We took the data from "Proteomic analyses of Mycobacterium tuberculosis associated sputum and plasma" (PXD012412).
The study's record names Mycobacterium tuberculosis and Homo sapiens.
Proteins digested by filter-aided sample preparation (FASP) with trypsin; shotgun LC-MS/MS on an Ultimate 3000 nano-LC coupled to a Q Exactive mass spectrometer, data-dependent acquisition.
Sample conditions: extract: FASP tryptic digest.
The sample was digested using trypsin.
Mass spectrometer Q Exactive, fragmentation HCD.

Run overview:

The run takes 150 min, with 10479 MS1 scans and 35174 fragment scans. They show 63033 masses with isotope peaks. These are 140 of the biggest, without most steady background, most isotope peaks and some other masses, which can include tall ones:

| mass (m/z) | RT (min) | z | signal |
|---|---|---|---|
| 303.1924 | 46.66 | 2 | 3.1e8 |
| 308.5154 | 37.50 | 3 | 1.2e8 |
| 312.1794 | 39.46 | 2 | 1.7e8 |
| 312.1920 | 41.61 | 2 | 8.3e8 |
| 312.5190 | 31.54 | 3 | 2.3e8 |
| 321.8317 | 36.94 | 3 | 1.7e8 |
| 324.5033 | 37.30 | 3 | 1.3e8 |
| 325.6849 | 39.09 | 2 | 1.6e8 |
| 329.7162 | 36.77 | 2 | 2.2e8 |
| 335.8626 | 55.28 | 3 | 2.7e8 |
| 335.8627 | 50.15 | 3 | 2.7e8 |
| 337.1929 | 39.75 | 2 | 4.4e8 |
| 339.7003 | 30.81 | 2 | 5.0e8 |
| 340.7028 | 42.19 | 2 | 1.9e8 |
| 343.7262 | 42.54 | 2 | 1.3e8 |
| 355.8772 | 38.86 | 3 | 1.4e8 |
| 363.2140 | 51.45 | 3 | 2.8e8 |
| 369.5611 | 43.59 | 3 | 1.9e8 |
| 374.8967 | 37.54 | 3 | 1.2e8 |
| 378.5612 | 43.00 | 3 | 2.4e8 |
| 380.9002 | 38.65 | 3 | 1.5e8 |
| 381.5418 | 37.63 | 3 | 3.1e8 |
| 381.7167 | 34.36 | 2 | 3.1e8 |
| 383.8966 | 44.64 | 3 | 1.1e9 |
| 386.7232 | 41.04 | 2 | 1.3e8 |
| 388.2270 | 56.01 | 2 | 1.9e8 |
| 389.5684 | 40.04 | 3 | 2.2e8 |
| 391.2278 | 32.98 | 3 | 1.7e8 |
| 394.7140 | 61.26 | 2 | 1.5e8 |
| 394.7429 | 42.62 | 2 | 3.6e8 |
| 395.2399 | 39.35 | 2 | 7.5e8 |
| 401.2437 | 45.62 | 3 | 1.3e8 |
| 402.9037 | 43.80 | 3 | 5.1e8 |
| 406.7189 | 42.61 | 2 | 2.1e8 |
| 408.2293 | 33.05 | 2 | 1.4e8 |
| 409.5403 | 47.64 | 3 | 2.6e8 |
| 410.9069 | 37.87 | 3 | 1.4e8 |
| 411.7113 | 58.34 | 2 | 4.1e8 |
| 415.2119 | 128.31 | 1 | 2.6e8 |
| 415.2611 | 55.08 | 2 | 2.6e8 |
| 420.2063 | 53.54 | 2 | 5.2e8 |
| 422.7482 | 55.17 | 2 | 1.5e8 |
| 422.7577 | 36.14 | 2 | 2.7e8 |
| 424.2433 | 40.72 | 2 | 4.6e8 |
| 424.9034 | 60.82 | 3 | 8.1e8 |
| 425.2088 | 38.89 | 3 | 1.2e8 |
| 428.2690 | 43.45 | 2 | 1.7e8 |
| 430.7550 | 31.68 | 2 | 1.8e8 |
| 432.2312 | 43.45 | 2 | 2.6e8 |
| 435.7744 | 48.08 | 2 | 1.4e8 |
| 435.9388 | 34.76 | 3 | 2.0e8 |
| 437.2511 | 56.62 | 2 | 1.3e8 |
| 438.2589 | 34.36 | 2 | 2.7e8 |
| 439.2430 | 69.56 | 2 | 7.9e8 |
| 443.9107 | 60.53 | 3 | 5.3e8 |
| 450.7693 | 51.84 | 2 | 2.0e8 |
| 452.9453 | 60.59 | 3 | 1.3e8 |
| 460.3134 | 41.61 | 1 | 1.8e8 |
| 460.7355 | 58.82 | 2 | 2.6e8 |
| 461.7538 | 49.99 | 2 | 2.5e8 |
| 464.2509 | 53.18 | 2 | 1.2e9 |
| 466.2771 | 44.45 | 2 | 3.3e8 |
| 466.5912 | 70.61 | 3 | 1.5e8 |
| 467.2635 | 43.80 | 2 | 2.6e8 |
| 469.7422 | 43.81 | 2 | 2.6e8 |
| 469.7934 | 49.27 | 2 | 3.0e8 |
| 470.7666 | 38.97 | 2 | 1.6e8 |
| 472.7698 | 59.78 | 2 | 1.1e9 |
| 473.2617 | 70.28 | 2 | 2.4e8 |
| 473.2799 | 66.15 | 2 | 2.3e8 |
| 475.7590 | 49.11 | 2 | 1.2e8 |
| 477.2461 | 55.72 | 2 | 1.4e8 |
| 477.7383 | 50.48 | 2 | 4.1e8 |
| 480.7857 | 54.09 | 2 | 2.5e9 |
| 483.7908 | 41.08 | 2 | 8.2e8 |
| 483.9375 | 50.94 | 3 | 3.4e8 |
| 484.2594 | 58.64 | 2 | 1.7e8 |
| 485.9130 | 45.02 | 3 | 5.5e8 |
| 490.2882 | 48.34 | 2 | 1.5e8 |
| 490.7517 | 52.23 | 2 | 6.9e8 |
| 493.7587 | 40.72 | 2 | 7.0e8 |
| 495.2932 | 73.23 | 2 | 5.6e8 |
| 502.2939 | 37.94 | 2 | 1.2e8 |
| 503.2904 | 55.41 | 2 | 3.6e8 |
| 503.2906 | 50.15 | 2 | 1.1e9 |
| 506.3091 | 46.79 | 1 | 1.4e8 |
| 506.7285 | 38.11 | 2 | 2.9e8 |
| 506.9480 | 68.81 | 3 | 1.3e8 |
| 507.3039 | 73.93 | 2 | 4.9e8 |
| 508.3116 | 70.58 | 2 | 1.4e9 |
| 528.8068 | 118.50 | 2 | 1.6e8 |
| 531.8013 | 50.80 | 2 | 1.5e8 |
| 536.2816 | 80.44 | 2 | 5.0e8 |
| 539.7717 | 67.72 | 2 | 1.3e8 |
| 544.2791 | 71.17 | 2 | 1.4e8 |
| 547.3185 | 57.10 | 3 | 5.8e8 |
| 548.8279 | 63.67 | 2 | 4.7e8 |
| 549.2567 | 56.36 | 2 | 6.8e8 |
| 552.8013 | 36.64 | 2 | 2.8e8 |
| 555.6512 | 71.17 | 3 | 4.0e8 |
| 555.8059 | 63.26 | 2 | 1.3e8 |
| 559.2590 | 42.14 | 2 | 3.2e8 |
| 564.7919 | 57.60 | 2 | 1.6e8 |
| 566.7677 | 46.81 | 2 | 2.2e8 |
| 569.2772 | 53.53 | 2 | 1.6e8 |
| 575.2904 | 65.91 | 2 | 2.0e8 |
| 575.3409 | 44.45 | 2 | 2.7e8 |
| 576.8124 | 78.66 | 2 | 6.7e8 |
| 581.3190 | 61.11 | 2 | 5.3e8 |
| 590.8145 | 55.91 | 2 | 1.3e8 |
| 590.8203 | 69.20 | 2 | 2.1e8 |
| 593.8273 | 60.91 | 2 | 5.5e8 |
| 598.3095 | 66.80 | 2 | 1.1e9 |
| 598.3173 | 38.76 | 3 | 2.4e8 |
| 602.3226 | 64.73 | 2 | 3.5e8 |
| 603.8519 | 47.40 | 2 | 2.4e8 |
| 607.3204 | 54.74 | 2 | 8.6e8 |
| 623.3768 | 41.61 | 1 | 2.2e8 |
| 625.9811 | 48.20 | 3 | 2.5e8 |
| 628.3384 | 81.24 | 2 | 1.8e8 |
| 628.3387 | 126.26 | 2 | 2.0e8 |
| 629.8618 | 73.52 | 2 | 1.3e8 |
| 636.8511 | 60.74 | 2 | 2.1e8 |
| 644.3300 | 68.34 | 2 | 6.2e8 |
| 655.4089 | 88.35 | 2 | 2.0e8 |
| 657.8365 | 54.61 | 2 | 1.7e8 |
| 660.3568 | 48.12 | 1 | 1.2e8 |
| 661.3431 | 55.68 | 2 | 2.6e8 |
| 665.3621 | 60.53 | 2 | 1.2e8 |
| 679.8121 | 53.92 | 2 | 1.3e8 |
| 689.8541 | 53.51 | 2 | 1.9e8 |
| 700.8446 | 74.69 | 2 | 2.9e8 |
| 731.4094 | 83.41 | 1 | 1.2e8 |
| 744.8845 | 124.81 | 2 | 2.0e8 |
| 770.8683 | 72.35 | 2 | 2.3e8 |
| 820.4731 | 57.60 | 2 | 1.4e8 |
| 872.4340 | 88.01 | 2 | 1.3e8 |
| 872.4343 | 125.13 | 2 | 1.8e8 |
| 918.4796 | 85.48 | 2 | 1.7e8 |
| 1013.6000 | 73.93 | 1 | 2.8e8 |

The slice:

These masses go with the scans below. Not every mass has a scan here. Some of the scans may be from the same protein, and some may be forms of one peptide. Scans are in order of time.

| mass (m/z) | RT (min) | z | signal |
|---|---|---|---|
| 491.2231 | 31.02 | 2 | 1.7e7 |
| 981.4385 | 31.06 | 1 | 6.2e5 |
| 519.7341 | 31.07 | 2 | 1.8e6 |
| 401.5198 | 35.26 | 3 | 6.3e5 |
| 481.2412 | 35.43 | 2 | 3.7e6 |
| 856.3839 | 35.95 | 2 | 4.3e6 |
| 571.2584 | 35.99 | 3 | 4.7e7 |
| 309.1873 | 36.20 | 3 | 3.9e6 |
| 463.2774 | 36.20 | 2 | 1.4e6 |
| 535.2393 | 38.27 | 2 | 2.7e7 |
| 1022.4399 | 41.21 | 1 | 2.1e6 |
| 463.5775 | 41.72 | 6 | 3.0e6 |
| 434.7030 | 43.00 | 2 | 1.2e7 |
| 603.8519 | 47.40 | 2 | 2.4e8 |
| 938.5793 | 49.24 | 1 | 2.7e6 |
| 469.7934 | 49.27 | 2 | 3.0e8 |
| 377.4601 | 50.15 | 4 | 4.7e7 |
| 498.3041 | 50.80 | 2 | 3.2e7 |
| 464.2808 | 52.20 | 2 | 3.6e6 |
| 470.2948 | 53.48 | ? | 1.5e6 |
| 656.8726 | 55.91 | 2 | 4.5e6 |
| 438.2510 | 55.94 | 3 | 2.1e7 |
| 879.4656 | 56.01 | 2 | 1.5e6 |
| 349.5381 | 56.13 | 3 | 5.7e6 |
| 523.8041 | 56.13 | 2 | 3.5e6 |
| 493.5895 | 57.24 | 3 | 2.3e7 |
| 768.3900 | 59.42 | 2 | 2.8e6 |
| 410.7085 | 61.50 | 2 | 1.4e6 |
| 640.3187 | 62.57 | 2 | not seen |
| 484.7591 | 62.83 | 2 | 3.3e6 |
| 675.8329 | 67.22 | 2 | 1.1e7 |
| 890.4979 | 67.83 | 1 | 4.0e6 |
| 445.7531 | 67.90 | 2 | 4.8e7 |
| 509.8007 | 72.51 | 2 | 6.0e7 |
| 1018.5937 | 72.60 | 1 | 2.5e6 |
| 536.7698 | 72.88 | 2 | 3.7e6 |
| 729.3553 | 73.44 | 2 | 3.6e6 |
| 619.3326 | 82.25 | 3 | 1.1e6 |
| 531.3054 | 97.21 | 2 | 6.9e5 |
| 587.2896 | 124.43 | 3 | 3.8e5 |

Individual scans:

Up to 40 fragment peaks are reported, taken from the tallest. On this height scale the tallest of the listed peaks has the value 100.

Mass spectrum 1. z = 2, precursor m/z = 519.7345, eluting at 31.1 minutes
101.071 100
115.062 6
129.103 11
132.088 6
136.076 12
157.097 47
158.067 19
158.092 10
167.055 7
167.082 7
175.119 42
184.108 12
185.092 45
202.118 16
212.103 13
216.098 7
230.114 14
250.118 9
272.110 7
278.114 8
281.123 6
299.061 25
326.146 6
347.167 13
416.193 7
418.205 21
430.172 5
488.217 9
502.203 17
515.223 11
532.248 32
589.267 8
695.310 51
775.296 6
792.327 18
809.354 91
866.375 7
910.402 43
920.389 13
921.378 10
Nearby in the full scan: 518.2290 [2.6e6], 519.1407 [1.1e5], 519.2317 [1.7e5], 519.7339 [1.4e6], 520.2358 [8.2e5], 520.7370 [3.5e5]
Call: [Carbamidomethyl]-ATNYNAGDR [probable, 85%]
Source protein: Lysozyme C (LYZ, P61626)
Annotated peaks:
| m/z | ion |
|---|---|
| 101.071 | a1 |
| 136.076 | immonium Y |
| 158.092 | y1-17 |
| 175.119 | y1 |
| 202.118 | a2 |
| 212.103 | b2-18 |
| 216.098 | int TN |
| 230.114 | b2 |
| 250.118 | int NY-28 |
| 278.114 | int NY |
| 326.146 | b3-18 |
| 347.167 | y3 |
| 418.205 | y4 |
| 515.223 | y5-17 |
| 532.248 | y5 |
| 695.310 | y6 |
| 792.327 | y7-17 |
| 809.354 | y7 |
| 910.402 | y8 |

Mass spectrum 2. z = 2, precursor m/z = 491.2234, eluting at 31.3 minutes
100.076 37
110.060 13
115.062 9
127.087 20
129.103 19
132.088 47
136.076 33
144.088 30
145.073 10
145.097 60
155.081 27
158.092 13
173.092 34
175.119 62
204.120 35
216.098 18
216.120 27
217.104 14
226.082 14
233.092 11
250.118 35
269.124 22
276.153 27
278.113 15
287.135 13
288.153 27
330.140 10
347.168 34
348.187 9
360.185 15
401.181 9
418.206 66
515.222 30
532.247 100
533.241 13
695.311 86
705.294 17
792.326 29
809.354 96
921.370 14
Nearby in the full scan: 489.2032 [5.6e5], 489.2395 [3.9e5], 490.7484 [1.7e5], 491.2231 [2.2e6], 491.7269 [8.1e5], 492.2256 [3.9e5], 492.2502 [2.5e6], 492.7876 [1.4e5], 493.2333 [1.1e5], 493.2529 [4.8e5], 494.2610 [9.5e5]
Relative to scan 1, the neutral mass is about 57.02 Da lighter. Recurring here: scan 1's y1, y3, y4, y5, y6 and y7. Shifted by that mass: scan 1's b2 to 173.092.
Call: ATNYNAGDR [secure, 99%]
Source protein: Lysozyme C (LYZ, P61626)
Annotated peaks:
| m/z | ion |
|---|---|
| 136.076 | immonium Y |
| 145.097 | a2 |
| 155.081 | b2-18 |
| 158.092 | y1-17 |
| 173.092 | b2 |
| 175.119 | y1 |
| 216.098 | int TN |
| 250.118 | int NY-28 |
| 269.124 | b3-18 |
| 278.113 | int NY |
| 287.135 | b3 |
| 330.140 | y3-17 |
| 347.168 | y3 |
| 401.181 | y4-17 |
| 418.206 | y4 |
| 515.222 | y5-17 |
| 532.247 | y5 |
| 695.311 | y6 |
| 792.326 | y7-17 |
| 809.354 | y7 |

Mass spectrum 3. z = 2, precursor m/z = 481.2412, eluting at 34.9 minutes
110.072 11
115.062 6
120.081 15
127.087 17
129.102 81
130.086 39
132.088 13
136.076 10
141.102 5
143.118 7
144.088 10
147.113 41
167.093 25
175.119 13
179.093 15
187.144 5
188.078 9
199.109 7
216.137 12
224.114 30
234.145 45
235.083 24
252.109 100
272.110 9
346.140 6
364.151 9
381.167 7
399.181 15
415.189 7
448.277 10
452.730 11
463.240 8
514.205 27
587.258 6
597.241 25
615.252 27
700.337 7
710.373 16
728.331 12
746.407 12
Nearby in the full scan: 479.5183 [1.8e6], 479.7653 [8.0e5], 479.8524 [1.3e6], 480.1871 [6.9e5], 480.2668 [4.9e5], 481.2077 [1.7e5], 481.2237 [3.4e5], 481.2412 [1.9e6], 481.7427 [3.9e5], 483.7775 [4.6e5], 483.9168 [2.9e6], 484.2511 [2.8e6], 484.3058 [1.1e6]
Call: GH[Carbamidomethyl]FDTLSK [uncertain, 60%] or [Carbamidomethyl]-GHFDTLSK [outside chance, 15%]
Source protein: Protein S100-A12 (S100A12, P80511), if the peptide is right
Annotated peaks (best match):
| m/z | ion |
|---|---|
| 110.072 | immonium H |
| 120.081 | immonium F |
| 129.102 | y1-18 |
| 130.086 | y1-17 |
| 147.113 | y1 |
| 216.137 | y2-18 |
| 224.114 | a2 |
| 234.145 | y2 |
| 252.109 | b2 |
| 346.140 | int FDT-18 |
| 364.151 | int FDT |
| 381.167 | b3-18 |
| 399.181 | b3 |
| 448.277 | y4 |
| 452.730 | y7^2 |
| 514.205 | b4 |
| 587.258 | a5 |
| 597.241 | b5-18 |
| 615.252 | b5 |
| 700.337 | a6 |
| 710.373 | y6 |
| 728.331 | b6 |

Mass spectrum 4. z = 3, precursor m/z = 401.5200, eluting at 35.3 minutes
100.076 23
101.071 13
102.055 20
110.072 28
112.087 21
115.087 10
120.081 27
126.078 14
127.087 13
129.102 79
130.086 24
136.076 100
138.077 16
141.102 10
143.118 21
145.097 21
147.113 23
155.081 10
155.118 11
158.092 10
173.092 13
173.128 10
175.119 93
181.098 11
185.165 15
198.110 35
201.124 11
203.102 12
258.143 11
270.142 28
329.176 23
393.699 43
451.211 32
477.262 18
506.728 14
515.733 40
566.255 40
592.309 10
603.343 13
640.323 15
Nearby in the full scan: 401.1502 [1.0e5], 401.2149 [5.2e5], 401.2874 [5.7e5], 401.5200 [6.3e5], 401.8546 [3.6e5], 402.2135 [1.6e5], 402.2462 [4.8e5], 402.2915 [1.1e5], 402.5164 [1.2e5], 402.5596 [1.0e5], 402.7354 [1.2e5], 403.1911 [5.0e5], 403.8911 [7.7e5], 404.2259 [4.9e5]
Call: ATEDEYYRR [secure, 99%]
Source protein: Cystatin-S (CST4, P01036) (or a close relative)
Annotated peaks:
| m/z | ion |
|---|---|
| 102.055 | immonium E |
| 112.087 | immonium R-17 |
| 136.076 | immonium Y |
| 145.097 | a2 |
| 155.081 | b2-18 |
| 158.092 | y1-17 |
| 173.092 | b2 |
| 175.119 | y1 |
| 329.176 | y4^2 |
| 393.699 | y5^2 |
| 451.211 | y6^2 |
| 506.728 | y7-18^2 |
| 515.733 | y7^2 |
| 566.255 | y8^2 |
| 640.323 | y4-17 |

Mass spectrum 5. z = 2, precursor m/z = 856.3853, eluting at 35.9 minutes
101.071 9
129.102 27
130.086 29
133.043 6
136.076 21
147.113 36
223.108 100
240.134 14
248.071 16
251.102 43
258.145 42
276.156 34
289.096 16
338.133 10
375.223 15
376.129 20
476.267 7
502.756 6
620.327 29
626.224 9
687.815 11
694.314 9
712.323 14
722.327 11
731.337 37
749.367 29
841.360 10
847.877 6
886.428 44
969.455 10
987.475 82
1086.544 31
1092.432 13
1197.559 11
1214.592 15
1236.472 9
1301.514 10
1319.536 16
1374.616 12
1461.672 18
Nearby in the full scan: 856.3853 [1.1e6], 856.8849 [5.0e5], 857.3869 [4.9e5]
Call: SYSC[Carbamidomethyl]QVTHEGSTVEK [secure, 99%]
Source protein: Immunoglobulin lambda-1 light chain (P0DOX8) (or a close relative)
Annotated peaks:
| m/z | ion |
|---|---|
| 101.071 | immonium Q |
| 129.102 | y1-18 |
| 130.086 | y1-17 |
| 133.043 | immonium C(cam) |
| 136.076 | immonium Y |
| 147.113 | y1 |
| 223.108 | a2 |
| 248.071 | int SC[Carbamidomethyl] |
| 251.102 | b2 |
| 258.145 | y2-18 |
| 276.156 | y2 |
| 289.096 | int C[Carbamidomethyl]Q |
| 338.133 | b3 |
| 375.223 | y3 |
| 376.129 | int SC[Carbamidomethyl]Q |
| 476.267 | y4 |
| 620.327 | y6 |
| 626.224 | b5 |
| 687.815 | y12^2 |
| 722.327 | y13-18^2 |
| 731.337 | y13^2 |
| 749.367 | y7 |
| 847.877 | p-17^2 |
| 886.428 | y8 |
| 969.455 | y9-18 |
| 987.475 | y9 |
| 1086.544 | y10 |
| 1092.432 | b9 |
| 1197.559 | y11-17 |
| 1214.592 | y11 |
| 1319.536 | b12-18 |
| 1374.616 | y12 |
| 1461.672 | y13 |

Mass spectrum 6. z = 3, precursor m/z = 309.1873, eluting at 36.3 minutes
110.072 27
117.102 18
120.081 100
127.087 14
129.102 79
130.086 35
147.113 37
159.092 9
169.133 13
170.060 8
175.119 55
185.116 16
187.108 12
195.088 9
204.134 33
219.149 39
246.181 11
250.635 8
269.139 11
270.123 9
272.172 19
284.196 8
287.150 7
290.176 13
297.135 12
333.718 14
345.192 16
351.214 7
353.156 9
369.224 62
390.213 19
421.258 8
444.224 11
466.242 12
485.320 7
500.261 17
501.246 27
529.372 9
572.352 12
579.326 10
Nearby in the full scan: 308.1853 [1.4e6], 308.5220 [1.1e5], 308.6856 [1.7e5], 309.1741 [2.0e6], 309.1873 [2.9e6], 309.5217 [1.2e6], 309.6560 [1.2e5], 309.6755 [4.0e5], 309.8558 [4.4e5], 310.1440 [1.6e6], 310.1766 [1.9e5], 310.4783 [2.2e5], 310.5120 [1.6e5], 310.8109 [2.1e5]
Call: TGTHGLLVK [secure, 99%]
Source protein: Alpha-2-macroglobulin (A2M, P01023)
Annotated peaks:
| m/z | ion |
|---|---|
| 110.072 | immonium H |
| 129.102 | y1-18 |
| 130.086 | y1-17 |
| 147.113 | y1 |
| 246.181 | y2 |
| 333.718 | y6^2 |
| 529.372 | y5 |

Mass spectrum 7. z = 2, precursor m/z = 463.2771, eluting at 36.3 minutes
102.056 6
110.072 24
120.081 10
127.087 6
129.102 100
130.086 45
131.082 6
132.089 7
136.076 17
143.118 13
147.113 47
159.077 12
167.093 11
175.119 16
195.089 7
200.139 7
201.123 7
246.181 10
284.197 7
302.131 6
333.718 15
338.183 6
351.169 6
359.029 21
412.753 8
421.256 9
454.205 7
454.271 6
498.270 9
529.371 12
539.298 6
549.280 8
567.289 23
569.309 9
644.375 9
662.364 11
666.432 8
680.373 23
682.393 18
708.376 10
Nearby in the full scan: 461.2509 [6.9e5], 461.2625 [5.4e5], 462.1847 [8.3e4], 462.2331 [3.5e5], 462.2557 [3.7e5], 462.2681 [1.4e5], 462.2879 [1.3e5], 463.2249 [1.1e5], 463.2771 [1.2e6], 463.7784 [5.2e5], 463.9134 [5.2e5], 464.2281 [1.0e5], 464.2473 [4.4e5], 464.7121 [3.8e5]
The same neutral mass as scan 6, at another charge and at about the same time. The peaks in common include scan 6's y1, y2, y5 and y6^2.
Call: TGTHGLLVK [secure, 99%]
Source protein: Alpha-2-macroglobulin (A2M, P01023)
Annotated peaks:
| m/z | ion |
|---|---|
| 110.072 | immonium H |
| 129.102 | y1-18 |
| 130.086 | y1-17 |
| 131.082 | a2 |
| 147.113 | y1 |
| 159.077 | b2 |
| 167.093 | int HG-28 |
| 195.089 | int HG |
| 246.181 | y2 |
| 284.197 | int GLL |
| 333.718 | y6^2 |
| 412.753 | y8^2 |
| 421.256 | int HGLL |
| 454.205 | b5 |
| 454.271 | p-18^2 |
| 529.371 | y5 |
| 539.298 | a6 |
| 549.280 | b6-18 |
| 567.289 | b6 |
| 662.364 | b7-18 |
| 666.432 | y6 |
| 680.373 | b7 |

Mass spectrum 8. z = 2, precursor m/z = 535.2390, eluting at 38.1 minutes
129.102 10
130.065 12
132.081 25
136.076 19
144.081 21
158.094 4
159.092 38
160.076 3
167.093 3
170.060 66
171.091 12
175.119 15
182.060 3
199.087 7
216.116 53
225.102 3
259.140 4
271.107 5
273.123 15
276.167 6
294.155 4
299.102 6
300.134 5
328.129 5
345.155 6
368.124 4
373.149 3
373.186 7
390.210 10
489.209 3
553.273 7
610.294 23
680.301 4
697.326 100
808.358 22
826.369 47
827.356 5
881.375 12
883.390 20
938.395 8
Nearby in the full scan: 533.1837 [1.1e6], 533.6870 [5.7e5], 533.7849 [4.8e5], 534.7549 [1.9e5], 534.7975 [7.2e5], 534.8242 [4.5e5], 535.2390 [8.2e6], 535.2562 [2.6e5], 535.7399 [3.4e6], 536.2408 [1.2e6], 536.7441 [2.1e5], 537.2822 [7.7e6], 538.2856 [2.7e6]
Call: [Carbamidomethyl]-WESGYNTR [favoured, 70%] or WE[Carbamidomethyl]SGYNTR [outside chance, 5%]
Source protein: Lysozyme C (LYZ, P61626), if the peptide is right
Annotated peaks (best match):
| m/z | ion |
|---|---|
| 136.076 | immonium Y |
| 158.094 | y1-17 |
| 159.092 | immonium W |
| 175.119 | y1 |
| 216.116 | a1 |
| 259.140 | y2-17 |
| 276.167 | y2 |
| 345.155 | a2 |
| 373.149 | b2 |
| 373.186 | y3-17 |
| 390.210 | y3 |
| 553.273 | y4 |
| 610.294 | y5 |
| 680.301 | y6-17 |
| 697.326 | y6 |
| 808.358 | y7-18 |
| 826.369 | y7 |

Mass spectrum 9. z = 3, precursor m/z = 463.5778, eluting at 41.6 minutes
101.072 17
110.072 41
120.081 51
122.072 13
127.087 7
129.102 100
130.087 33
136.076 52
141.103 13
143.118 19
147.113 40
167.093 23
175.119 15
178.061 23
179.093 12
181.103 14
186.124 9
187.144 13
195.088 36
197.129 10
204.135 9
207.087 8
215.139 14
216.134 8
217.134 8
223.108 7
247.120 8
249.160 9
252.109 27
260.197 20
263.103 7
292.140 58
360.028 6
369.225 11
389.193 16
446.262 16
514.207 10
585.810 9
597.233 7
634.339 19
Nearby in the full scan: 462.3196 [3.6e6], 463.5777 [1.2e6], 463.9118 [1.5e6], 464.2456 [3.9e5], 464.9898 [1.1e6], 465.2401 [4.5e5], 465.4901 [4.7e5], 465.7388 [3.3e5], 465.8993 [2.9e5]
Call: GHFD[Carbamidomethyl]TLSKGELK [outside chance, 35%]
Source protein: Protein S100-A12 (S100A12, P80511), if the peptide is right
Annotated peaks:
| m/z | ion |
|---|---|
| 110.072 | immonium H |
| 120.081 | immonium F |
| 129.102 | y1-18 |
| 130.087 | y1-17 |
| 147.113 | y1 |
| 167.093 | a2 |
| 195.088 | b2 |
| 260.197 | y2 |
| 446.262 | y4 |
| 514.207 | b4 |

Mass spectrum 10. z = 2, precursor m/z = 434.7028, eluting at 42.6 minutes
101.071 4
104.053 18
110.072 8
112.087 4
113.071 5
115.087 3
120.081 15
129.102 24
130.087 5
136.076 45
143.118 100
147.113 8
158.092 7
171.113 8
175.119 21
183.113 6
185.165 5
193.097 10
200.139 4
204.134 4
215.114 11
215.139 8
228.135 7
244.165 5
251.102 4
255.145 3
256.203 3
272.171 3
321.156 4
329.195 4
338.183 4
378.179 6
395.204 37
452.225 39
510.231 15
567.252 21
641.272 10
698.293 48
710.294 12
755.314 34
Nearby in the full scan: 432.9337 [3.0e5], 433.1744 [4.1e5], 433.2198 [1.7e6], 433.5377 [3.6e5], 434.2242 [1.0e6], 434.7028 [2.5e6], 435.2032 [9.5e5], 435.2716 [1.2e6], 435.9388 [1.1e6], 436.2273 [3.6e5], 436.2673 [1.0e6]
Call: [Carbamidomethyl]-LGMDGYR [favoured, 70%]
Source protein: Lysozyme C (LYZ, P61626), if the peptide is right
Annotated peaks:
| m/z | ion |
|---|---|
| 104.053 | immonium M |
| 112.087 | immonium R-17 |
| 136.076 | immonium Y |
| 143.118 | a1 |
| 158.092 | y1-17 |
| 171.113 | b1 |
| 175.119 | y1 |
| 200.139 | a2 |
| 228.135 | b2 |
| 321.156 | y2-17 |
| 338.183 | y2 |
| 378.179 | y3-17 |
| 395.204 | y3 |
| 510.231 | y4 |
| 641.272 | y5 |
| 698.293 | y6 |

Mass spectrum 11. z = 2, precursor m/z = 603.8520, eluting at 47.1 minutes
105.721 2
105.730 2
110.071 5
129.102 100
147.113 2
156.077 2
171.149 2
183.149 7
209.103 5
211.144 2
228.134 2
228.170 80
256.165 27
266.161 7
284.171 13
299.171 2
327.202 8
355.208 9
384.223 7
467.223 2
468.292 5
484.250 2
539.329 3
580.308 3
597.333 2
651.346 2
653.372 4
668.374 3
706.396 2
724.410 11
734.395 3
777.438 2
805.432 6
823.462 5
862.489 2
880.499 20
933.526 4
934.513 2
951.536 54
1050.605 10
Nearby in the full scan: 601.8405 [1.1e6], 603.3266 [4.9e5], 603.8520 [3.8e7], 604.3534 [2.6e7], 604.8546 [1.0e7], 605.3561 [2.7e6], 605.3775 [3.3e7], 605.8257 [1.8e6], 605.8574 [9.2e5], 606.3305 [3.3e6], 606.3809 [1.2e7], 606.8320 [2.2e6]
Call: [Carbamidomethyl]-VVAGVANALAHK [favoured, 80%]
Source protein: Hemoglobin subunit beta (HBB, P68871) (or a close relative), if the peptide is right
Annotated peaks:
| m/z | ion |
|---|---|
| 110.071 | immonium H |
| 129.102 | a1 |
| 147.113 | y1 |
| 209.103 | int AH |
| 228.134 | int VAG |
| 228.170 | a2 |
| 256.165 | b2 |
| 266.161 | y2-18 |
| 284.171 | y2 |
| 299.171 | int NAL |
| 327.202 | b3 |
| 355.208 | y3 |
| 384.223 | b4 |
| 468.292 | y4 |
| 539.329 | y5 |
| 651.346 | b7-17 |
| 653.372 | y6 |
| 668.374 | b7 |
| 724.410 | y7 |
| 880.499 | y9 |
| 934.513 | y10-17 |
| 951.536 | y10 |
| 1050.605 | y11 |

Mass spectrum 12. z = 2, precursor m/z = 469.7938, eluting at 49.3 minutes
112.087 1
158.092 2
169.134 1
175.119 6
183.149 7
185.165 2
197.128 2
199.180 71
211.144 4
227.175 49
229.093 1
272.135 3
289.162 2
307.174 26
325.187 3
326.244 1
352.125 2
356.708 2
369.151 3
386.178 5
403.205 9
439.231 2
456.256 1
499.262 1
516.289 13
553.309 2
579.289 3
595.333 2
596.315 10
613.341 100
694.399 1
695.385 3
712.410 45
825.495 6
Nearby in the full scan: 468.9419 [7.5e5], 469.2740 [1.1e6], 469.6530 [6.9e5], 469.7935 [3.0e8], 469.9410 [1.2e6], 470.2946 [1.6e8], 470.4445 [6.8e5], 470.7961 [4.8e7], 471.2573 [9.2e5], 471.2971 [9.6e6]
Call: IIVPLNNR [secure, 99%]
Source protein: Immunoglobulin J chain (JCHAIN, P01591)
Annotated peaks:
| m/z | ion |
|---|---|
| 112.087 | immonium R-17 |
| 158.092 | y1-17 |
| 169.134 | int VP-28 |
| 175.119 | y1 |
| 183.149 | int PL-28 |
| 197.128 | int VP |
| 199.180 | a2 |
| 211.144 | int PL |
| 227.175 | b2 |
| 229.093 | int NN |
| 272.135 | y2-17 |
| 289.162 | y2 |
| 307.174 | y5^2 |
| 325.187 | int PLN |
| 326.244 | b3 |
| 356.708 | y6^2 |
| 386.178 | y3-17 |
| 403.205 | y3 |
| 439.231 | int PLNN |
| 499.262 | y4-17 |
| 516.289 | y4 |
| 596.315 | y5-17 |
| 613.341 | y5 |
| 695.385 | y6-17 |
| 712.410 | y6 |
| 825.495 | y7 |

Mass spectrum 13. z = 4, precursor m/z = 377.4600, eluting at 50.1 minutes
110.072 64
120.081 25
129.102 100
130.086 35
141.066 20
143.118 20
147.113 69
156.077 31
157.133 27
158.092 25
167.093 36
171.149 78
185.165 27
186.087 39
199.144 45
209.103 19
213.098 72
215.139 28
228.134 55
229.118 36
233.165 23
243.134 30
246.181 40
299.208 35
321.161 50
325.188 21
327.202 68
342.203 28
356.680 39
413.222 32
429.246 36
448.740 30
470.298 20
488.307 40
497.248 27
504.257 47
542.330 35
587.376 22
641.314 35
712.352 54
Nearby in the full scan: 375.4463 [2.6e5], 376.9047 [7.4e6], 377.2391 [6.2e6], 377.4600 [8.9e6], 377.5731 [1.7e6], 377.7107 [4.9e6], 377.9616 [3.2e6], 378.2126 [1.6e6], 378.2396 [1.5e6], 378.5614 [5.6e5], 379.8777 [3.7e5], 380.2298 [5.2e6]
Call: VVAGVANALAHKYH[Carbamidomethyl] [uncertain, 60%] or VVAGVANALAHK[Carbamidomethyl]YH [outside chance, 10%]
Source protein: Hemoglobin subunit beta (HBB, P68871) (or a close relative), if the peptide is right
Annotated peaks (best match):
| m/z | ion |
|---|---|
| 110.072 | immonium H |
| 158.092 | int AN-28 |
| 171.149 | a2 |
| 186.087 | int AN |
| 199.144 | b2 |
| 209.103 | int AH |
| 213.098 | y1 |
| 228.134 | int VAG |
| 299.208 | a4 |
| 321.161 | y4^2 |
| 327.202 | b4 |
| 356.680 | y5^2 |
| 413.222 | y6^2 |
| 448.740 | y7^2 |
| 497.248 | y8-17^2 |
| 504.257 | y3 |
| 641.314 | y4 |
| 712.352 | y5 |

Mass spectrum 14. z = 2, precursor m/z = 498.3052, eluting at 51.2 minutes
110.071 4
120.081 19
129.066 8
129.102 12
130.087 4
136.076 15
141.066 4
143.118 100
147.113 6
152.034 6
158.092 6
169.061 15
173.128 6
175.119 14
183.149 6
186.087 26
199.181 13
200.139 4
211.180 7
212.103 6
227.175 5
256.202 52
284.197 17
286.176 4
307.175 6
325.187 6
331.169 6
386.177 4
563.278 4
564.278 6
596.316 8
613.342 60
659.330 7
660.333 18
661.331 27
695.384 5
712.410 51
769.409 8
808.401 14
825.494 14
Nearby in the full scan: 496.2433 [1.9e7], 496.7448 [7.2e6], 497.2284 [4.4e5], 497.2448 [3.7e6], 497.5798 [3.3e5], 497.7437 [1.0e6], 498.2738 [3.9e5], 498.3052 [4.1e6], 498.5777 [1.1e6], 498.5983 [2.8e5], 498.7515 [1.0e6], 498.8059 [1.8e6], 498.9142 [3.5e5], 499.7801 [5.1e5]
Compared with scan 12, the neutral mass is about 57.02 Da heavier. Shared peaks include that scan's y1, y5, y5^2, y6 and y7. Shifted by that mass: scan 12's b2 to 284.197.
Call: [Carbamidomethyl]-IIVPLNNR [probable, 85%]
Source protein: Immunoglobulin J chain (JCHAIN, P01591)
Annotated peaks:
| m/z | ion |
|---|---|
| 143.118 | a1 |
| 158.092 | y1-17 |
| 175.119 | y1 |
| 256.202 | a2 |
| 284.197 | b2 |
| 307.175 | y5^2 |
| 325.187 | int PLN |
| 386.177 | y3-17 |
| 596.316 | y5-17 |
| 613.342 | y5 |
| 695.384 | y6-17 |
| 712.410 | y6 |
| 825.494 | y7 |

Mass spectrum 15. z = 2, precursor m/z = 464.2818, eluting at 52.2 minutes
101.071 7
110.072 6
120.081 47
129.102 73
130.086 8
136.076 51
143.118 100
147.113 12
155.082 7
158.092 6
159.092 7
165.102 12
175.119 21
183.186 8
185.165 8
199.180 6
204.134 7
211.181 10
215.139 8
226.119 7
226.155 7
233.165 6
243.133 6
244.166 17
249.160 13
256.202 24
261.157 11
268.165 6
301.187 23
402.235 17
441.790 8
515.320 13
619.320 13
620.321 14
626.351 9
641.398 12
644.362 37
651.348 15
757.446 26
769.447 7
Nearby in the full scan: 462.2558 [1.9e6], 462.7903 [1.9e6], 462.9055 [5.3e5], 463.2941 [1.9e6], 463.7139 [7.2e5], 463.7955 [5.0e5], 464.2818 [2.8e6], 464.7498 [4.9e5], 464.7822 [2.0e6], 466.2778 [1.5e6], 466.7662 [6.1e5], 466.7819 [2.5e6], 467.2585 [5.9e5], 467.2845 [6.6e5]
Call: [Carbamidomethyl]-LLELTGPK [probable, 85%]
Source protein: Alpha-1B-glycoprotein (A1BG, P04217)
Annotated peaks:
| m/z | ion |
|---|---|
| 129.102 | y1-18 |
| 130.086 | y1-17 |
| 143.118 | a1 |
| 147.113 | y1 |
| 155.082 | int GP |
| 215.139 | int LT |
| 226.155 | y2-18 |
| 243.133 | int LE |
| 244.166 | y2 |
| 249.160 | y5-18^2 |
| 256.202 | a2 |
| 301.187 | y3 |
| 402.235 | y4 |
| 515.320 | y5 |
| 626.351 | y6-18 |
| 644.362 | y6 |
| 757.446 | y7 |

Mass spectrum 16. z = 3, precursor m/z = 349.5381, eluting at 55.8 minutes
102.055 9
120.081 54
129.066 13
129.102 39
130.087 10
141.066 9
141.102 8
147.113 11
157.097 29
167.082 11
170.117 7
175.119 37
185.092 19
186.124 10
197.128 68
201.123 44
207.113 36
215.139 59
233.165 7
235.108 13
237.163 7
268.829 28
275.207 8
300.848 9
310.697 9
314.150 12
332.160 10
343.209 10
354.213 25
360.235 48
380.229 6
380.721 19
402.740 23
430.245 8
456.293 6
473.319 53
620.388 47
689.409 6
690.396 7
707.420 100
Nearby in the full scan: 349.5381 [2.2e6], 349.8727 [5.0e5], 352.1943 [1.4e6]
Call: ELPSFLGKR [secure, 99%]
Source protein: Protein S100-A4 (S100A4, P26447)
Annotated peaks:
| m/z | ion |
|---|---|
| 102.055 | a1 |
| 120.081 | immonium F |
| 157.097 | int PS-28 |
| 167.082 | int PS-18 |
| 175.119 | y1 |
| 185.092 | int PS |
| 186.124 | int GK |
| 207.113 | int SF-28 |
| 215.139 | a2 |
| 235.108 | int SF |
| 237.163 | y4^2 |
| 268.829 | y7^3 |
| 310.697 | y5^2 |
| 314.150 | int PSF-18 |
| 332.160 | int PSF |
| 343.209 | y3-17 |
| 354.213 | y6^2 |
| 360.235 | y3 |
| 402.740 | y7^2 |
| 456.293 | y4-17 |
| 473.319 | y4 |
| 620.388 | y5 |
| 689.409 | y6-18 |
| 690.396 | y6-17 |
| 707.420 | y6 |

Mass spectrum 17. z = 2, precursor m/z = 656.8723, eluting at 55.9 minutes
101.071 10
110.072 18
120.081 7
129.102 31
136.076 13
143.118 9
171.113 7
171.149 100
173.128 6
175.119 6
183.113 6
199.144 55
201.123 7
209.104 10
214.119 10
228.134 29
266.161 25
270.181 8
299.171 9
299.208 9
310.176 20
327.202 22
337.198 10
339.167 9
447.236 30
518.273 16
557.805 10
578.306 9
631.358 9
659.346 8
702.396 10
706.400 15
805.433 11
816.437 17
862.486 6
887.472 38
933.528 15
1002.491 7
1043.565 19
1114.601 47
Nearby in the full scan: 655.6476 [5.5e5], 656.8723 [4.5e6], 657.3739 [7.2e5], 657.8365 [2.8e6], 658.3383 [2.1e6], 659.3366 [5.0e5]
Call: VVAGVANALAHKY [secure, 99%]
Source protein: Hemoglobin subunit beta (HBB, P68871) (or a close relative)
Annotated peaks:
| m/z | ion |
|---|---|
| 110.072 | immonium H |
| 136.076 | immonium Y |
| 143.118 | int VA-28 |
| 171.113 | int VA |
| 171.149 | a2 |
| 199.144 | b2 |
| 209.104 | int AH |
| 228.134 | int VAG |
| 266.161 | int HK |
| 270.181 | b3 |
| 299.171 | int NAL |
| 299.208 | a4 |
| 310.176 | y2 |
| 327.202 | b4 |
| 337.198 | int AHK |
| 447.236 | y3 |
| 518.273 | y4 |
| 557.805 | y11^2 |
| 631.358 | y5 |
| 702.396 | y6 |
| 816.437 | y7 |
| 887.472 | y8 |
| 1043.565 | y10 |
| 1114.601 | y11 |

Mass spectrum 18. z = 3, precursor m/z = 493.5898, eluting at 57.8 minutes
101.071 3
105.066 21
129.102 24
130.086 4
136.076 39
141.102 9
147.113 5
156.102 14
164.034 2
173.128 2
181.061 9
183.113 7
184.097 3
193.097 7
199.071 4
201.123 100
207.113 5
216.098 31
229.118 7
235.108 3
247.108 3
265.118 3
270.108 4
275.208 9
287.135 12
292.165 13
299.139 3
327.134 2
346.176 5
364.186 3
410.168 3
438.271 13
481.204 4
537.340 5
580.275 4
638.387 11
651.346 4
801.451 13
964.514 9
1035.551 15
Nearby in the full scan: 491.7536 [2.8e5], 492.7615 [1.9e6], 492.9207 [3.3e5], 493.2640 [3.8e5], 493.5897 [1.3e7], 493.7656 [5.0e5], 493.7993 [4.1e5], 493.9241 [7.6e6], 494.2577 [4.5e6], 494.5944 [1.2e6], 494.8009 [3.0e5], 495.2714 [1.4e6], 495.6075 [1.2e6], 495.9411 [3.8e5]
Call: DISQAYYTVYKK [secure, 99%]
Source protein: Annexin A3 (ANXA3, P12429)
Annotated peaks:
| m/z | ion |
|---|---|
| 101.071 | immonium Q |
| 129.102 | y1-18 |
| 130.086 | y1-17 |
| 136.076 | immonium Y |
| 147.113 | y1 |
| 201.123 | a2 |
| 207.113 | int AY-28 |
| 216.098 | int SQ |
| 229.118 | b2 |
| 235.108 | int AY |
| 247.108 | int YT-18 |
| 265.118 | int YT |
| 275.208 | y2 |
| 287.135 | int SQA |
| 292.165 | int YK |
| 299.139 | int YY-28 |
| 327.134 | int YY |
| 346.176 | int YTV-18 |
| 364.186 | int YTV |
| 438.271 | y3 |
| 537.340 | y4 |
| 638.387 | y5 |
| 801.451 | y6 |
| 964.514 | y7 |
| 1035.551 | y8 |

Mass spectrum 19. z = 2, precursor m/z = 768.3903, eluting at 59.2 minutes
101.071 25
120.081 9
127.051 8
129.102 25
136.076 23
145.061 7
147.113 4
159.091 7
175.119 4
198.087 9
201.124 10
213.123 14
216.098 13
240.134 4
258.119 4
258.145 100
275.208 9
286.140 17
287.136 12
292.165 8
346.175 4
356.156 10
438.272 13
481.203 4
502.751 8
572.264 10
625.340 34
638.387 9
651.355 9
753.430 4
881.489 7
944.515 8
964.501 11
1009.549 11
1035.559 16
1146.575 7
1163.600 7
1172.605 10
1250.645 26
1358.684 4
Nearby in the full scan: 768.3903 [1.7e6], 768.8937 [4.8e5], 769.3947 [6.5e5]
Call: [Carbamidomethyl]-DISQAYYTVYKK [outside chance, 35%] or D[Carbamidomethyl]ISQAYYTVYKK [outside chance, 35%]
Source protein: Annexin A3 (ANXA3, P12429), if the peptide is right
Annotated peaks (best match):
| m/z | ion |
|---|---|
| 101.071 | immonium Q |
| 129.102 | y1-18 |
| 136.076 | immonium Y |
| 145.061 | a1 |
| 147.113 | y1 |
| 198.087 | int SQ-18 |
| 201.124 | int IS |
| 216.098 | int SQ |
| 258.145 | a2 |
| 275.208 | y2 |
| 286.140 | b2 |
| 287.136 | int SQA |
| 292.165 | int YK |
| 438.272 | y3 |
| 572.264 | b5 |
| 638.387 | y5 |
| 964.501 | y7 |
| 1035.559 | y8 |
| 1146.575 | y9-17 |
| 1163.600 | y9 |
| 1250.645 | y10 |

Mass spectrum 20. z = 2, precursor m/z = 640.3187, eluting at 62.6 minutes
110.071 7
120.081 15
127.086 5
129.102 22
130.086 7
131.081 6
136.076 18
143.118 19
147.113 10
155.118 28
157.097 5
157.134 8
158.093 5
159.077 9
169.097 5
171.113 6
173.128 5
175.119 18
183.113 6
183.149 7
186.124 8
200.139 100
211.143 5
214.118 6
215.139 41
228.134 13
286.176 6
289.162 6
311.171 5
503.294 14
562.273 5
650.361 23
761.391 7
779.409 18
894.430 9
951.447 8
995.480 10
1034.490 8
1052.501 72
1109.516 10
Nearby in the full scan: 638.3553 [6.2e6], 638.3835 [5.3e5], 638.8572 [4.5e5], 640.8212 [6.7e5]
Call: [Carbamidomethyl]-GIGTDEFTLNR [favoured, 65%] or GIGTD[Carbamidomethyl]EFTLNR [outside chance, 10%]
Source protein: Annexin A3 (ANXA3, P12429), if the peptide is right
Annotated peaks (best match):
| m/z | ion |
|---|---|
| 120.081 | immonium F |
| 131.081 | int GT-28 |
| 143.118 | int IG-28 |
| 158.093 | y1-17 |
| 159.077 | int GT |
| 171.113 | int IG |
| 175.119 | y1 |
| 200.139 | a2 |
| 215.139 | int TL |
| 228.134 | b2 |
| 289.162 | y2 |
| 503.294 | y4 |
| 650.361 | y5 |
| 761.391 | y6-18 |
| 779.409 | y6 |
| 894.430 | y7 |
| 995.480 | y8 |
| 1034.490 | y9-18 |
| 1052.501 | y9 |

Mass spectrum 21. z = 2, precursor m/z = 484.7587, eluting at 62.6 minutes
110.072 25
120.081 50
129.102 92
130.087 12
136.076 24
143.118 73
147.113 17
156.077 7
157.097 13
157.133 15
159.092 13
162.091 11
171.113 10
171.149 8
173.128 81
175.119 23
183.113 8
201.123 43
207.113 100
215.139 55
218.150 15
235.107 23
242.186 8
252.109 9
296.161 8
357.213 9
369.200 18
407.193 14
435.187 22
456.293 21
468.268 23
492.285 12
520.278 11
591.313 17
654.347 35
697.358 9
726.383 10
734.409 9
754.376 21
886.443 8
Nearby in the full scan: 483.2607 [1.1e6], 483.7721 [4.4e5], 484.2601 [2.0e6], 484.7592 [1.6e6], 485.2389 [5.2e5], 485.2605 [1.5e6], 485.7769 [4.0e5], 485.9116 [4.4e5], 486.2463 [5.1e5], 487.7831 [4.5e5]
Call: unknown

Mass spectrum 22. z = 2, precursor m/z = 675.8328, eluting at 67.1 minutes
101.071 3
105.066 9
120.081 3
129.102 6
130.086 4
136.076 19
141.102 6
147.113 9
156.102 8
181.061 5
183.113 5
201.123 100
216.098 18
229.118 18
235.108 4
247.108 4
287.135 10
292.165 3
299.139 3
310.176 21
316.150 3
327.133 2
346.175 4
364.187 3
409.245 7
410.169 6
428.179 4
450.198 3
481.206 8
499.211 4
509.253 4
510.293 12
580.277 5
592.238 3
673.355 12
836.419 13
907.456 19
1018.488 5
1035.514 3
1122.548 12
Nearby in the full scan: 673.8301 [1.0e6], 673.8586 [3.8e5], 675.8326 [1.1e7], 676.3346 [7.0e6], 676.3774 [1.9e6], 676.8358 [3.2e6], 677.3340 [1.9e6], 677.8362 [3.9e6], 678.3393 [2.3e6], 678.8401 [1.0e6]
Compared with scan 18, the neutral mass is about 128.10 Da lighter. Shared peaks include that scan's b2 and y1. Shifted by that mass: scan 18's y3 to 310.176 (y2 here), y4 to 409.245 (y3 here), y5 to 510.293 (y4 here), y6 to 673.355 (y5 here), y7 to 836.419 (y6 here).
Call: DISQAYYTVYK [secure, 99%]
Source protein: Annexin A3 (ANXA3, P12429)
Annotated peaks:
| m/z | ion |
|---|---|
| 101.071 | immonium Q |
| 129.102 | y1-18 |
| 130.086 | y1-17 |
| 136.076 | immonium Y |
| 147.113 | y1 |
| 201.123 | a2 |
| 216.098 | int SQ |
| 229.118 | b2 |
| 235.108 | int AY |
| 287.135 | int SQA |
| 292.165 | y2-18 |
| 299.139 | int YY-28 |
| 310.176 | y2 |
| 316.150 | b3 |
| 327.133 | int YY |
| 346.175 | int YTV-18 |
| 364.187 | int YTV |
| 409.245 | y3 |
| 410.169 | int YYT-18 |
| 428.179 | int YYT |
| 450.198 | int SQAY |
| 509.253 | y8-18^2 |
| 510.293 | y4 |
| 673.355 | y5 |
| 836.419 | y6 |
| 907.456 | y7 |
| 1018.488 | y8-17 |
| 1035.514 | y8 |
| 1122.548 | y9 |

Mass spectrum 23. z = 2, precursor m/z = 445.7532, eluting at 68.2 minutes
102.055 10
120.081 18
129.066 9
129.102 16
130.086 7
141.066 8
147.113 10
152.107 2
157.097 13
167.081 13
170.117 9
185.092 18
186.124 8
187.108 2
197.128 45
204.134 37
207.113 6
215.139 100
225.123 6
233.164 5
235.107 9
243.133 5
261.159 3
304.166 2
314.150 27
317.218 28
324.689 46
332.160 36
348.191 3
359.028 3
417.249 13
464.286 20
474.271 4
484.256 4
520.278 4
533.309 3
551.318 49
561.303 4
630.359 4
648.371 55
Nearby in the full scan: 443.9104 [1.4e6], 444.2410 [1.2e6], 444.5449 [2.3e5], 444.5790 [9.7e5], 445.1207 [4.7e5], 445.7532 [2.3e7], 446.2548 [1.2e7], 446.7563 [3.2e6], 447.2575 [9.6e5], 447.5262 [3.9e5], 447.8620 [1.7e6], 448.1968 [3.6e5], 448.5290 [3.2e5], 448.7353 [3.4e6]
Compared with scan 16, this peptide measures about 156.10 Da lighter. Moved by the same mass, divided by the ion's charge: scan 16's y3 to 204.134 (y2 here), y4 to 317.218 (y3 here), y5 to 464.286 (y4 here), y6 to 551.318 (y5 here), y7^2 to 324.689 (y6^2 here).
Call: ELPSFLGK [secure, 99%]
Source protein: Protein S100-A4 (S100A4, P26447)
Annotated peaks:
| m/z | ion |
|---|---|
| 102.055 | a1 |
| 120.081 | immonium F |
| 129.102 | y1-18 |
| 130.086 | y1-17 |
| 147.113 | y1 |
| 157.097 | int PS-28 |
| 167.081 | int PS-18 |
| 185.092 | int PS |
| 186.124 | y2-18 |
| 187.108 | y2-17 |
| 204.134 | y2 |
| 207.113 | int SF-28 |
| 215.139 | a2 |
| 225.123 | b2-18 |
| 233.164 | int FL-28 |
| 235.107 | int SF |
| 243.133 | b2 |
| 261.159 | int FL |
| 314.150 | int PSF-18 |
| 317.218 | y3 |
| 324.689 | y6^2 |
| 332.160 | int PSF |
| 348.191 | int SFL |
| 464.286 | y4 |
| 533.309 | y5-18 |
| 551.318 | y5 |
| 630.359 | y6-18 |
| 648.371 | y6 |

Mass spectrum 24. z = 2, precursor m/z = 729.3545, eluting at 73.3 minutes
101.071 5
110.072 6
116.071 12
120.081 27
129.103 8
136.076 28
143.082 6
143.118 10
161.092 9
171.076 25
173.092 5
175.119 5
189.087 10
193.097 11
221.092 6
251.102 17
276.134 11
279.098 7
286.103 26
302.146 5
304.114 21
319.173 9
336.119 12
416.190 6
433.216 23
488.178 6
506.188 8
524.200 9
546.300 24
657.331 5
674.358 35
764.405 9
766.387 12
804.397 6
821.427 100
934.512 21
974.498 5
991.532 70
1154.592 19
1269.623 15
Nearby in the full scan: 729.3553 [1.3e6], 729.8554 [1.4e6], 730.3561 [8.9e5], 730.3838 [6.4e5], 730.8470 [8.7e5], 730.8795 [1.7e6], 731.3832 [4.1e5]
Call: no confident match

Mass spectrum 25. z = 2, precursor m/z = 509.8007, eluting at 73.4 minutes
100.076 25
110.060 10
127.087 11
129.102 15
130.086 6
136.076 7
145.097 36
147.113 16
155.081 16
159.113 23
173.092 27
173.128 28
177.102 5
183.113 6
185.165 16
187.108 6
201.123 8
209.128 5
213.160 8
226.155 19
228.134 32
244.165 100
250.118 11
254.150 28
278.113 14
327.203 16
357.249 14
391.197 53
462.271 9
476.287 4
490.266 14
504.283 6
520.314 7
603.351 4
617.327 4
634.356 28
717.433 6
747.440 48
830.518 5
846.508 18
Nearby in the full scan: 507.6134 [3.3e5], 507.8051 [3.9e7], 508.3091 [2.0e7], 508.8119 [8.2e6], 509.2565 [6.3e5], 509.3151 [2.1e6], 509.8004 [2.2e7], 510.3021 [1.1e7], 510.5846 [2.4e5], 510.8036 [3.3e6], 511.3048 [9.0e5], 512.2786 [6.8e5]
Call: ATVLNYLPK [secure, 99%]
Source protein: Alpha-2-macroglobulin (A2M, P01023) (or a close relative)
Annotated peaks:
| m/z | ion |
|---|---|
| 129.102 | y1-18 |
| 130.086 | y1-17 |
| 136.076 | immonium Y |
| 145.097 | a2 |
| 147.113 | y1 |
| 155.081 | b2-18 |
| 173.092 | b2 |
| 173.128 | int TV-28 |
| 183.113 | int TV-18 |
| 185.165 | int VL-28 |
| 201.123 | int TV |
| 213.160 | int VL |
| 226.155 | y2-18 |
| 228.134 | int LN |
| 244.165 | y2 |
| 250.118 | int NY-28 |
| 254.150 | b3-18 |
| 278.113 | int NY |
| 327.203 | int VLN |
| 357.249 | y3 |
| 391.197 | int LNY |
| 490.266 | int VLNY |
| 504.283 | int LNYL |
| 520.314 | y4 |
| 617.327 | y5-17 |
| 634.356 | y5 |
| 747.440 | y6 |
| 846.508 | y7 |

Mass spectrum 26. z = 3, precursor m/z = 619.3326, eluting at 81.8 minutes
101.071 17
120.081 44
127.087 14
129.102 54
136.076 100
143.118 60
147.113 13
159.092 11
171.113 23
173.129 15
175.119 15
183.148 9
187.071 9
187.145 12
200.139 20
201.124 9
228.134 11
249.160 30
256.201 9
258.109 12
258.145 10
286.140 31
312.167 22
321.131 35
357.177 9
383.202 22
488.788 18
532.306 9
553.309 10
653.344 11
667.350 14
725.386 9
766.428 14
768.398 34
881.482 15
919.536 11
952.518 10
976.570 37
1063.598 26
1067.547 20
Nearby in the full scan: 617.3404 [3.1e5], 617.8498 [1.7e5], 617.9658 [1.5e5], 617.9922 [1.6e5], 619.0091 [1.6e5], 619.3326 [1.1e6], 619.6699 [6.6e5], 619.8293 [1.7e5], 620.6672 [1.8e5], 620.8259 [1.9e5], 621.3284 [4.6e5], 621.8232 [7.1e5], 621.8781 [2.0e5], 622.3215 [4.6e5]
Call: LYGPTNFSPIINH[Carbamidomethyl]VAR [outside chance, 35%]
Source protein: Copine-3 (CPNE3, O75131), if the peptide is right
Annotated peaks:
| m/z | ion |
|---|---|
| 120.081 | immonium F |
| 136.076 | immonium Y |
| 175.119 | y1 |
| 249.160 | a2 |
| 488.788 | y8^2 |
| 532.306 | y9^2 |
| 653.344 | y5 |
| 766.428 | y6 |
| 976.570 | y8 |
| 1063.598 | y9 |

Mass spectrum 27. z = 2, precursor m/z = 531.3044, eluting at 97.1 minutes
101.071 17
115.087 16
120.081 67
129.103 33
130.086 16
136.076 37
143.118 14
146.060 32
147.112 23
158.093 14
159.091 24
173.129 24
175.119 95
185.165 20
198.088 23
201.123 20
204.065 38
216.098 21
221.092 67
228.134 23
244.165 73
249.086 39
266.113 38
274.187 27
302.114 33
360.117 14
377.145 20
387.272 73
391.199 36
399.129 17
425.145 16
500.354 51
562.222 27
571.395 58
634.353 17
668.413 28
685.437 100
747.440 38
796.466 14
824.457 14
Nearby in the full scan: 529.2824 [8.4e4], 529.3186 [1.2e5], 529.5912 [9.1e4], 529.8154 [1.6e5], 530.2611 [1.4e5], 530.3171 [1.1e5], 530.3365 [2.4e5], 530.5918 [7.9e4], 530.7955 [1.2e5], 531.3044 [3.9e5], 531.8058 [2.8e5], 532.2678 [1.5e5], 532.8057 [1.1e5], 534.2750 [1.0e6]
Compared with scan 25, the neutral mass is about 43.01 Da heavier. The peaks in common include that scan's y1, y2, y5 and y6. Moved by the same mass: that scan's b2 to 216.098.
Call: [Carbamyl]-ATVLNYLPK [favoured, 80%]
Source protein: Alpha-2-macroglobulin (A2M, P01023) (or a close relative), if the peptide is right
Annotated peaks:
| m/z | ion |
|---|---|
| 129.103 | y1-18 |
| 130.086 | y1-17 |
| 136.076 | immonium Y |
| 147.112 | y1 |
| 198.088 | b2-18 |
| 216.098 | b2 |
| 244.165 | y2 |
| 634.353 | y5 |
| 747.440 | y6 |

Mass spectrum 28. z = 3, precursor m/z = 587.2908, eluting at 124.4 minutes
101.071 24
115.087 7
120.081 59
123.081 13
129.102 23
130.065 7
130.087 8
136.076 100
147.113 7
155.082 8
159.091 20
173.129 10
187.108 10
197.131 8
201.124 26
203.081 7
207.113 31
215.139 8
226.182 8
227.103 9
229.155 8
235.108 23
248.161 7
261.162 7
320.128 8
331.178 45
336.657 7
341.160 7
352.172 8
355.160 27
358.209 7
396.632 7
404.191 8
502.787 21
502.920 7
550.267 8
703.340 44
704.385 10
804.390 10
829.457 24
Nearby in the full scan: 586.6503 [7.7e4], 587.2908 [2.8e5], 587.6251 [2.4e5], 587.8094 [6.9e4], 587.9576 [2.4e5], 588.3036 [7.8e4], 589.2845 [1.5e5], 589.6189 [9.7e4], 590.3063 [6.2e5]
Call: YAASSYLSLTPEQW[Oxidation]K [outside chance, 35%] or YAASSYLSLTP[Oxidation]EQWK [outside chance, 5%]
Source protein: Immunoglobulin lambda-1 light chain (P0DOX8) (or a close relative), if the peptide is right
Annotated peaks (best match):
| m/z | ion |
|---|---|
| 101.071 | immonium Q |
| 129.102 | y1-18 |
| 130.087 | y1-17 |
| 136.076 | immonium Y |
| 147.113 | y1 |
| 159.091 | immonium W |
| 207.113 | a2 |
| 235.108 | b2 |
| 331.178 | y2-18 |
| 352.172 | y5^2 |
| 355.160 | int PEQ |
| 703.340 | y5 |
| 804.390 | y6 |

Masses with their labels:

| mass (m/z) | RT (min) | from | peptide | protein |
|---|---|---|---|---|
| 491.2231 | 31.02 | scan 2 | ATNYNAGDR | LYZ |
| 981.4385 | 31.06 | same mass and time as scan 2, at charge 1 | ATNYNAGDR | LYZ |
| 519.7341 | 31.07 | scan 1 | [Carbamidomethyl]-ATNYNAGDR | LYZ |
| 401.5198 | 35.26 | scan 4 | ATEDEYYRR | CST4 (or a close relative) |
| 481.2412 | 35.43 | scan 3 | GH[Carbamidomethyl]FDTLSK (uncertain) | S100A12, if the peptide is right |
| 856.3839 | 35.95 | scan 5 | SYSC[Carbamidomethyl]QVTHEGSTVEK | Immunoglobulin lambda-1 light chain (P0DOX8) (or a close relative) |
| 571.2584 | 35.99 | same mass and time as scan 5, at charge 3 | SYSC[Carbamidomethyl]QVTHEGSTVEK | Immunoglobulin lambda-1 light chain (P0DOX8) (or a close relative) |
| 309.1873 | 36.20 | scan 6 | TGTHGLLVK | A2M |
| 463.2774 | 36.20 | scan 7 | TGTHGLLVK | A2M |
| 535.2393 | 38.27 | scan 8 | [Carbamidomethyl]-WESGYNTR (uncertain) | LYZ, if the peptide is right |
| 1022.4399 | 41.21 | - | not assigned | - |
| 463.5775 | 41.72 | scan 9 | GHFD[Carbamidomethyl]TLSKGELK (only a guess) | S100A12, if the peptide is right |
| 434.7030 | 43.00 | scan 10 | [Carbamidomethyl]-LGMDGYR (uncertain) | LYZ, if the peptide is right |
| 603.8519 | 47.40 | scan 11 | [Carbamidomethyl]-VVAGVANALAHK (uncertain) | HBB (or a close relative), if the peptide is right |
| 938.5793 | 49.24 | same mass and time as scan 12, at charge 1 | IIVPLNNR | JCHAIN |
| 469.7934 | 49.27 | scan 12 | IIVPLNNR | JCHAIN |
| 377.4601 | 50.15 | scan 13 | VVAGVANALAHKYH[Carbamidomethyl] (uncertain) | HBB (or a close relative), if the peptide is right |
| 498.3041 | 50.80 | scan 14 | [Carbamidomethyl]-IIVPLNNR | JCHAIN |
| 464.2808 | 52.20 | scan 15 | [Carbamidomethyl]-LLELTGPK | A1BG |
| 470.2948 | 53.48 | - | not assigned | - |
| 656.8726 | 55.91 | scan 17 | VVAGVANALAHKY | HBB (or a close relative) |
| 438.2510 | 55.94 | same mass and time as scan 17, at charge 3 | VVAGVANALAHKY | HBB (or a close relative) |
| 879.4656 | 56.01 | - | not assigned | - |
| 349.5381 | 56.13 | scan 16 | ELPSFLGKR | S100A4 |
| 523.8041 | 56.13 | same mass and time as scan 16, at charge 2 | ELPSFLGKR | S100A4 |
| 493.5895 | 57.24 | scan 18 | DISQAYYTVYKK | ANXA3 |
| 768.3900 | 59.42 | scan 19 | [Carbamidomethyl]-DISQAYYTVYKK (only a guess) | ANXA3, if the peptide is right |
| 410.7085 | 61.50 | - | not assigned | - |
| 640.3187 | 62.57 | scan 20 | [Carbamidomethyl]-GIGTDEFTLNR (uncertain) | ANXA3, if the peptide is right |
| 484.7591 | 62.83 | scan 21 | not assigned | - |
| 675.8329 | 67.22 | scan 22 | DISQAYYTVYK | ANXA3 |
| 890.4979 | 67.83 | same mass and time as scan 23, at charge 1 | ELPSFLGK | S100A4 |
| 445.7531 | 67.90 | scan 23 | ELPSFLGK | S100A4 |
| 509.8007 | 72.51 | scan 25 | ATVLNYLPK | A2M (or a close relative) |
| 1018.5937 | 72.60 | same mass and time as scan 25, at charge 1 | ATVLNYLPK | A2M (or a close relative) |
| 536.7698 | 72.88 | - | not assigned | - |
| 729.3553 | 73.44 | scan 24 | not assigned | - |
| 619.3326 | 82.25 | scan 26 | LYGPTNFSPIINH[Carbamidomethyl]VAR (only a guess) | CPNE3, if the peptide is right |
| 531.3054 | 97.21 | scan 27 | [Carbamyl]-ATVLNYLPK (uncertain) | A2M (or a close relative), if the peptide is right |
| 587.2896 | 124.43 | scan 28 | YAASSYLSLTPEQW[Oxidation]K (only a guess) | Immunoglobulin lambda-1 light chain (P0DOX8) (or a close relative), if the peptide is right |

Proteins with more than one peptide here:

- Scans 6, 7 and 25: 2 peptides of Alpha-2-macroglobulin (A2M, P01023). These scans cover residues 508-516 and 812-820 of its 1474 residues. 1 of the peptides could also come from a close relative. Scan 27 may belong here too.
- Scans 16 and 23: 2 peptides of Protein S100-A4 (S100A4, P26447). These scans cover residues 41-49 of its 101 residues.
- Scans 18 and 22: 2 peptides of Annexin A3 (ANXA3, P12429). These scans cover residues 127-138 of its 323 residues. Scans 19 and 20 may belong here too.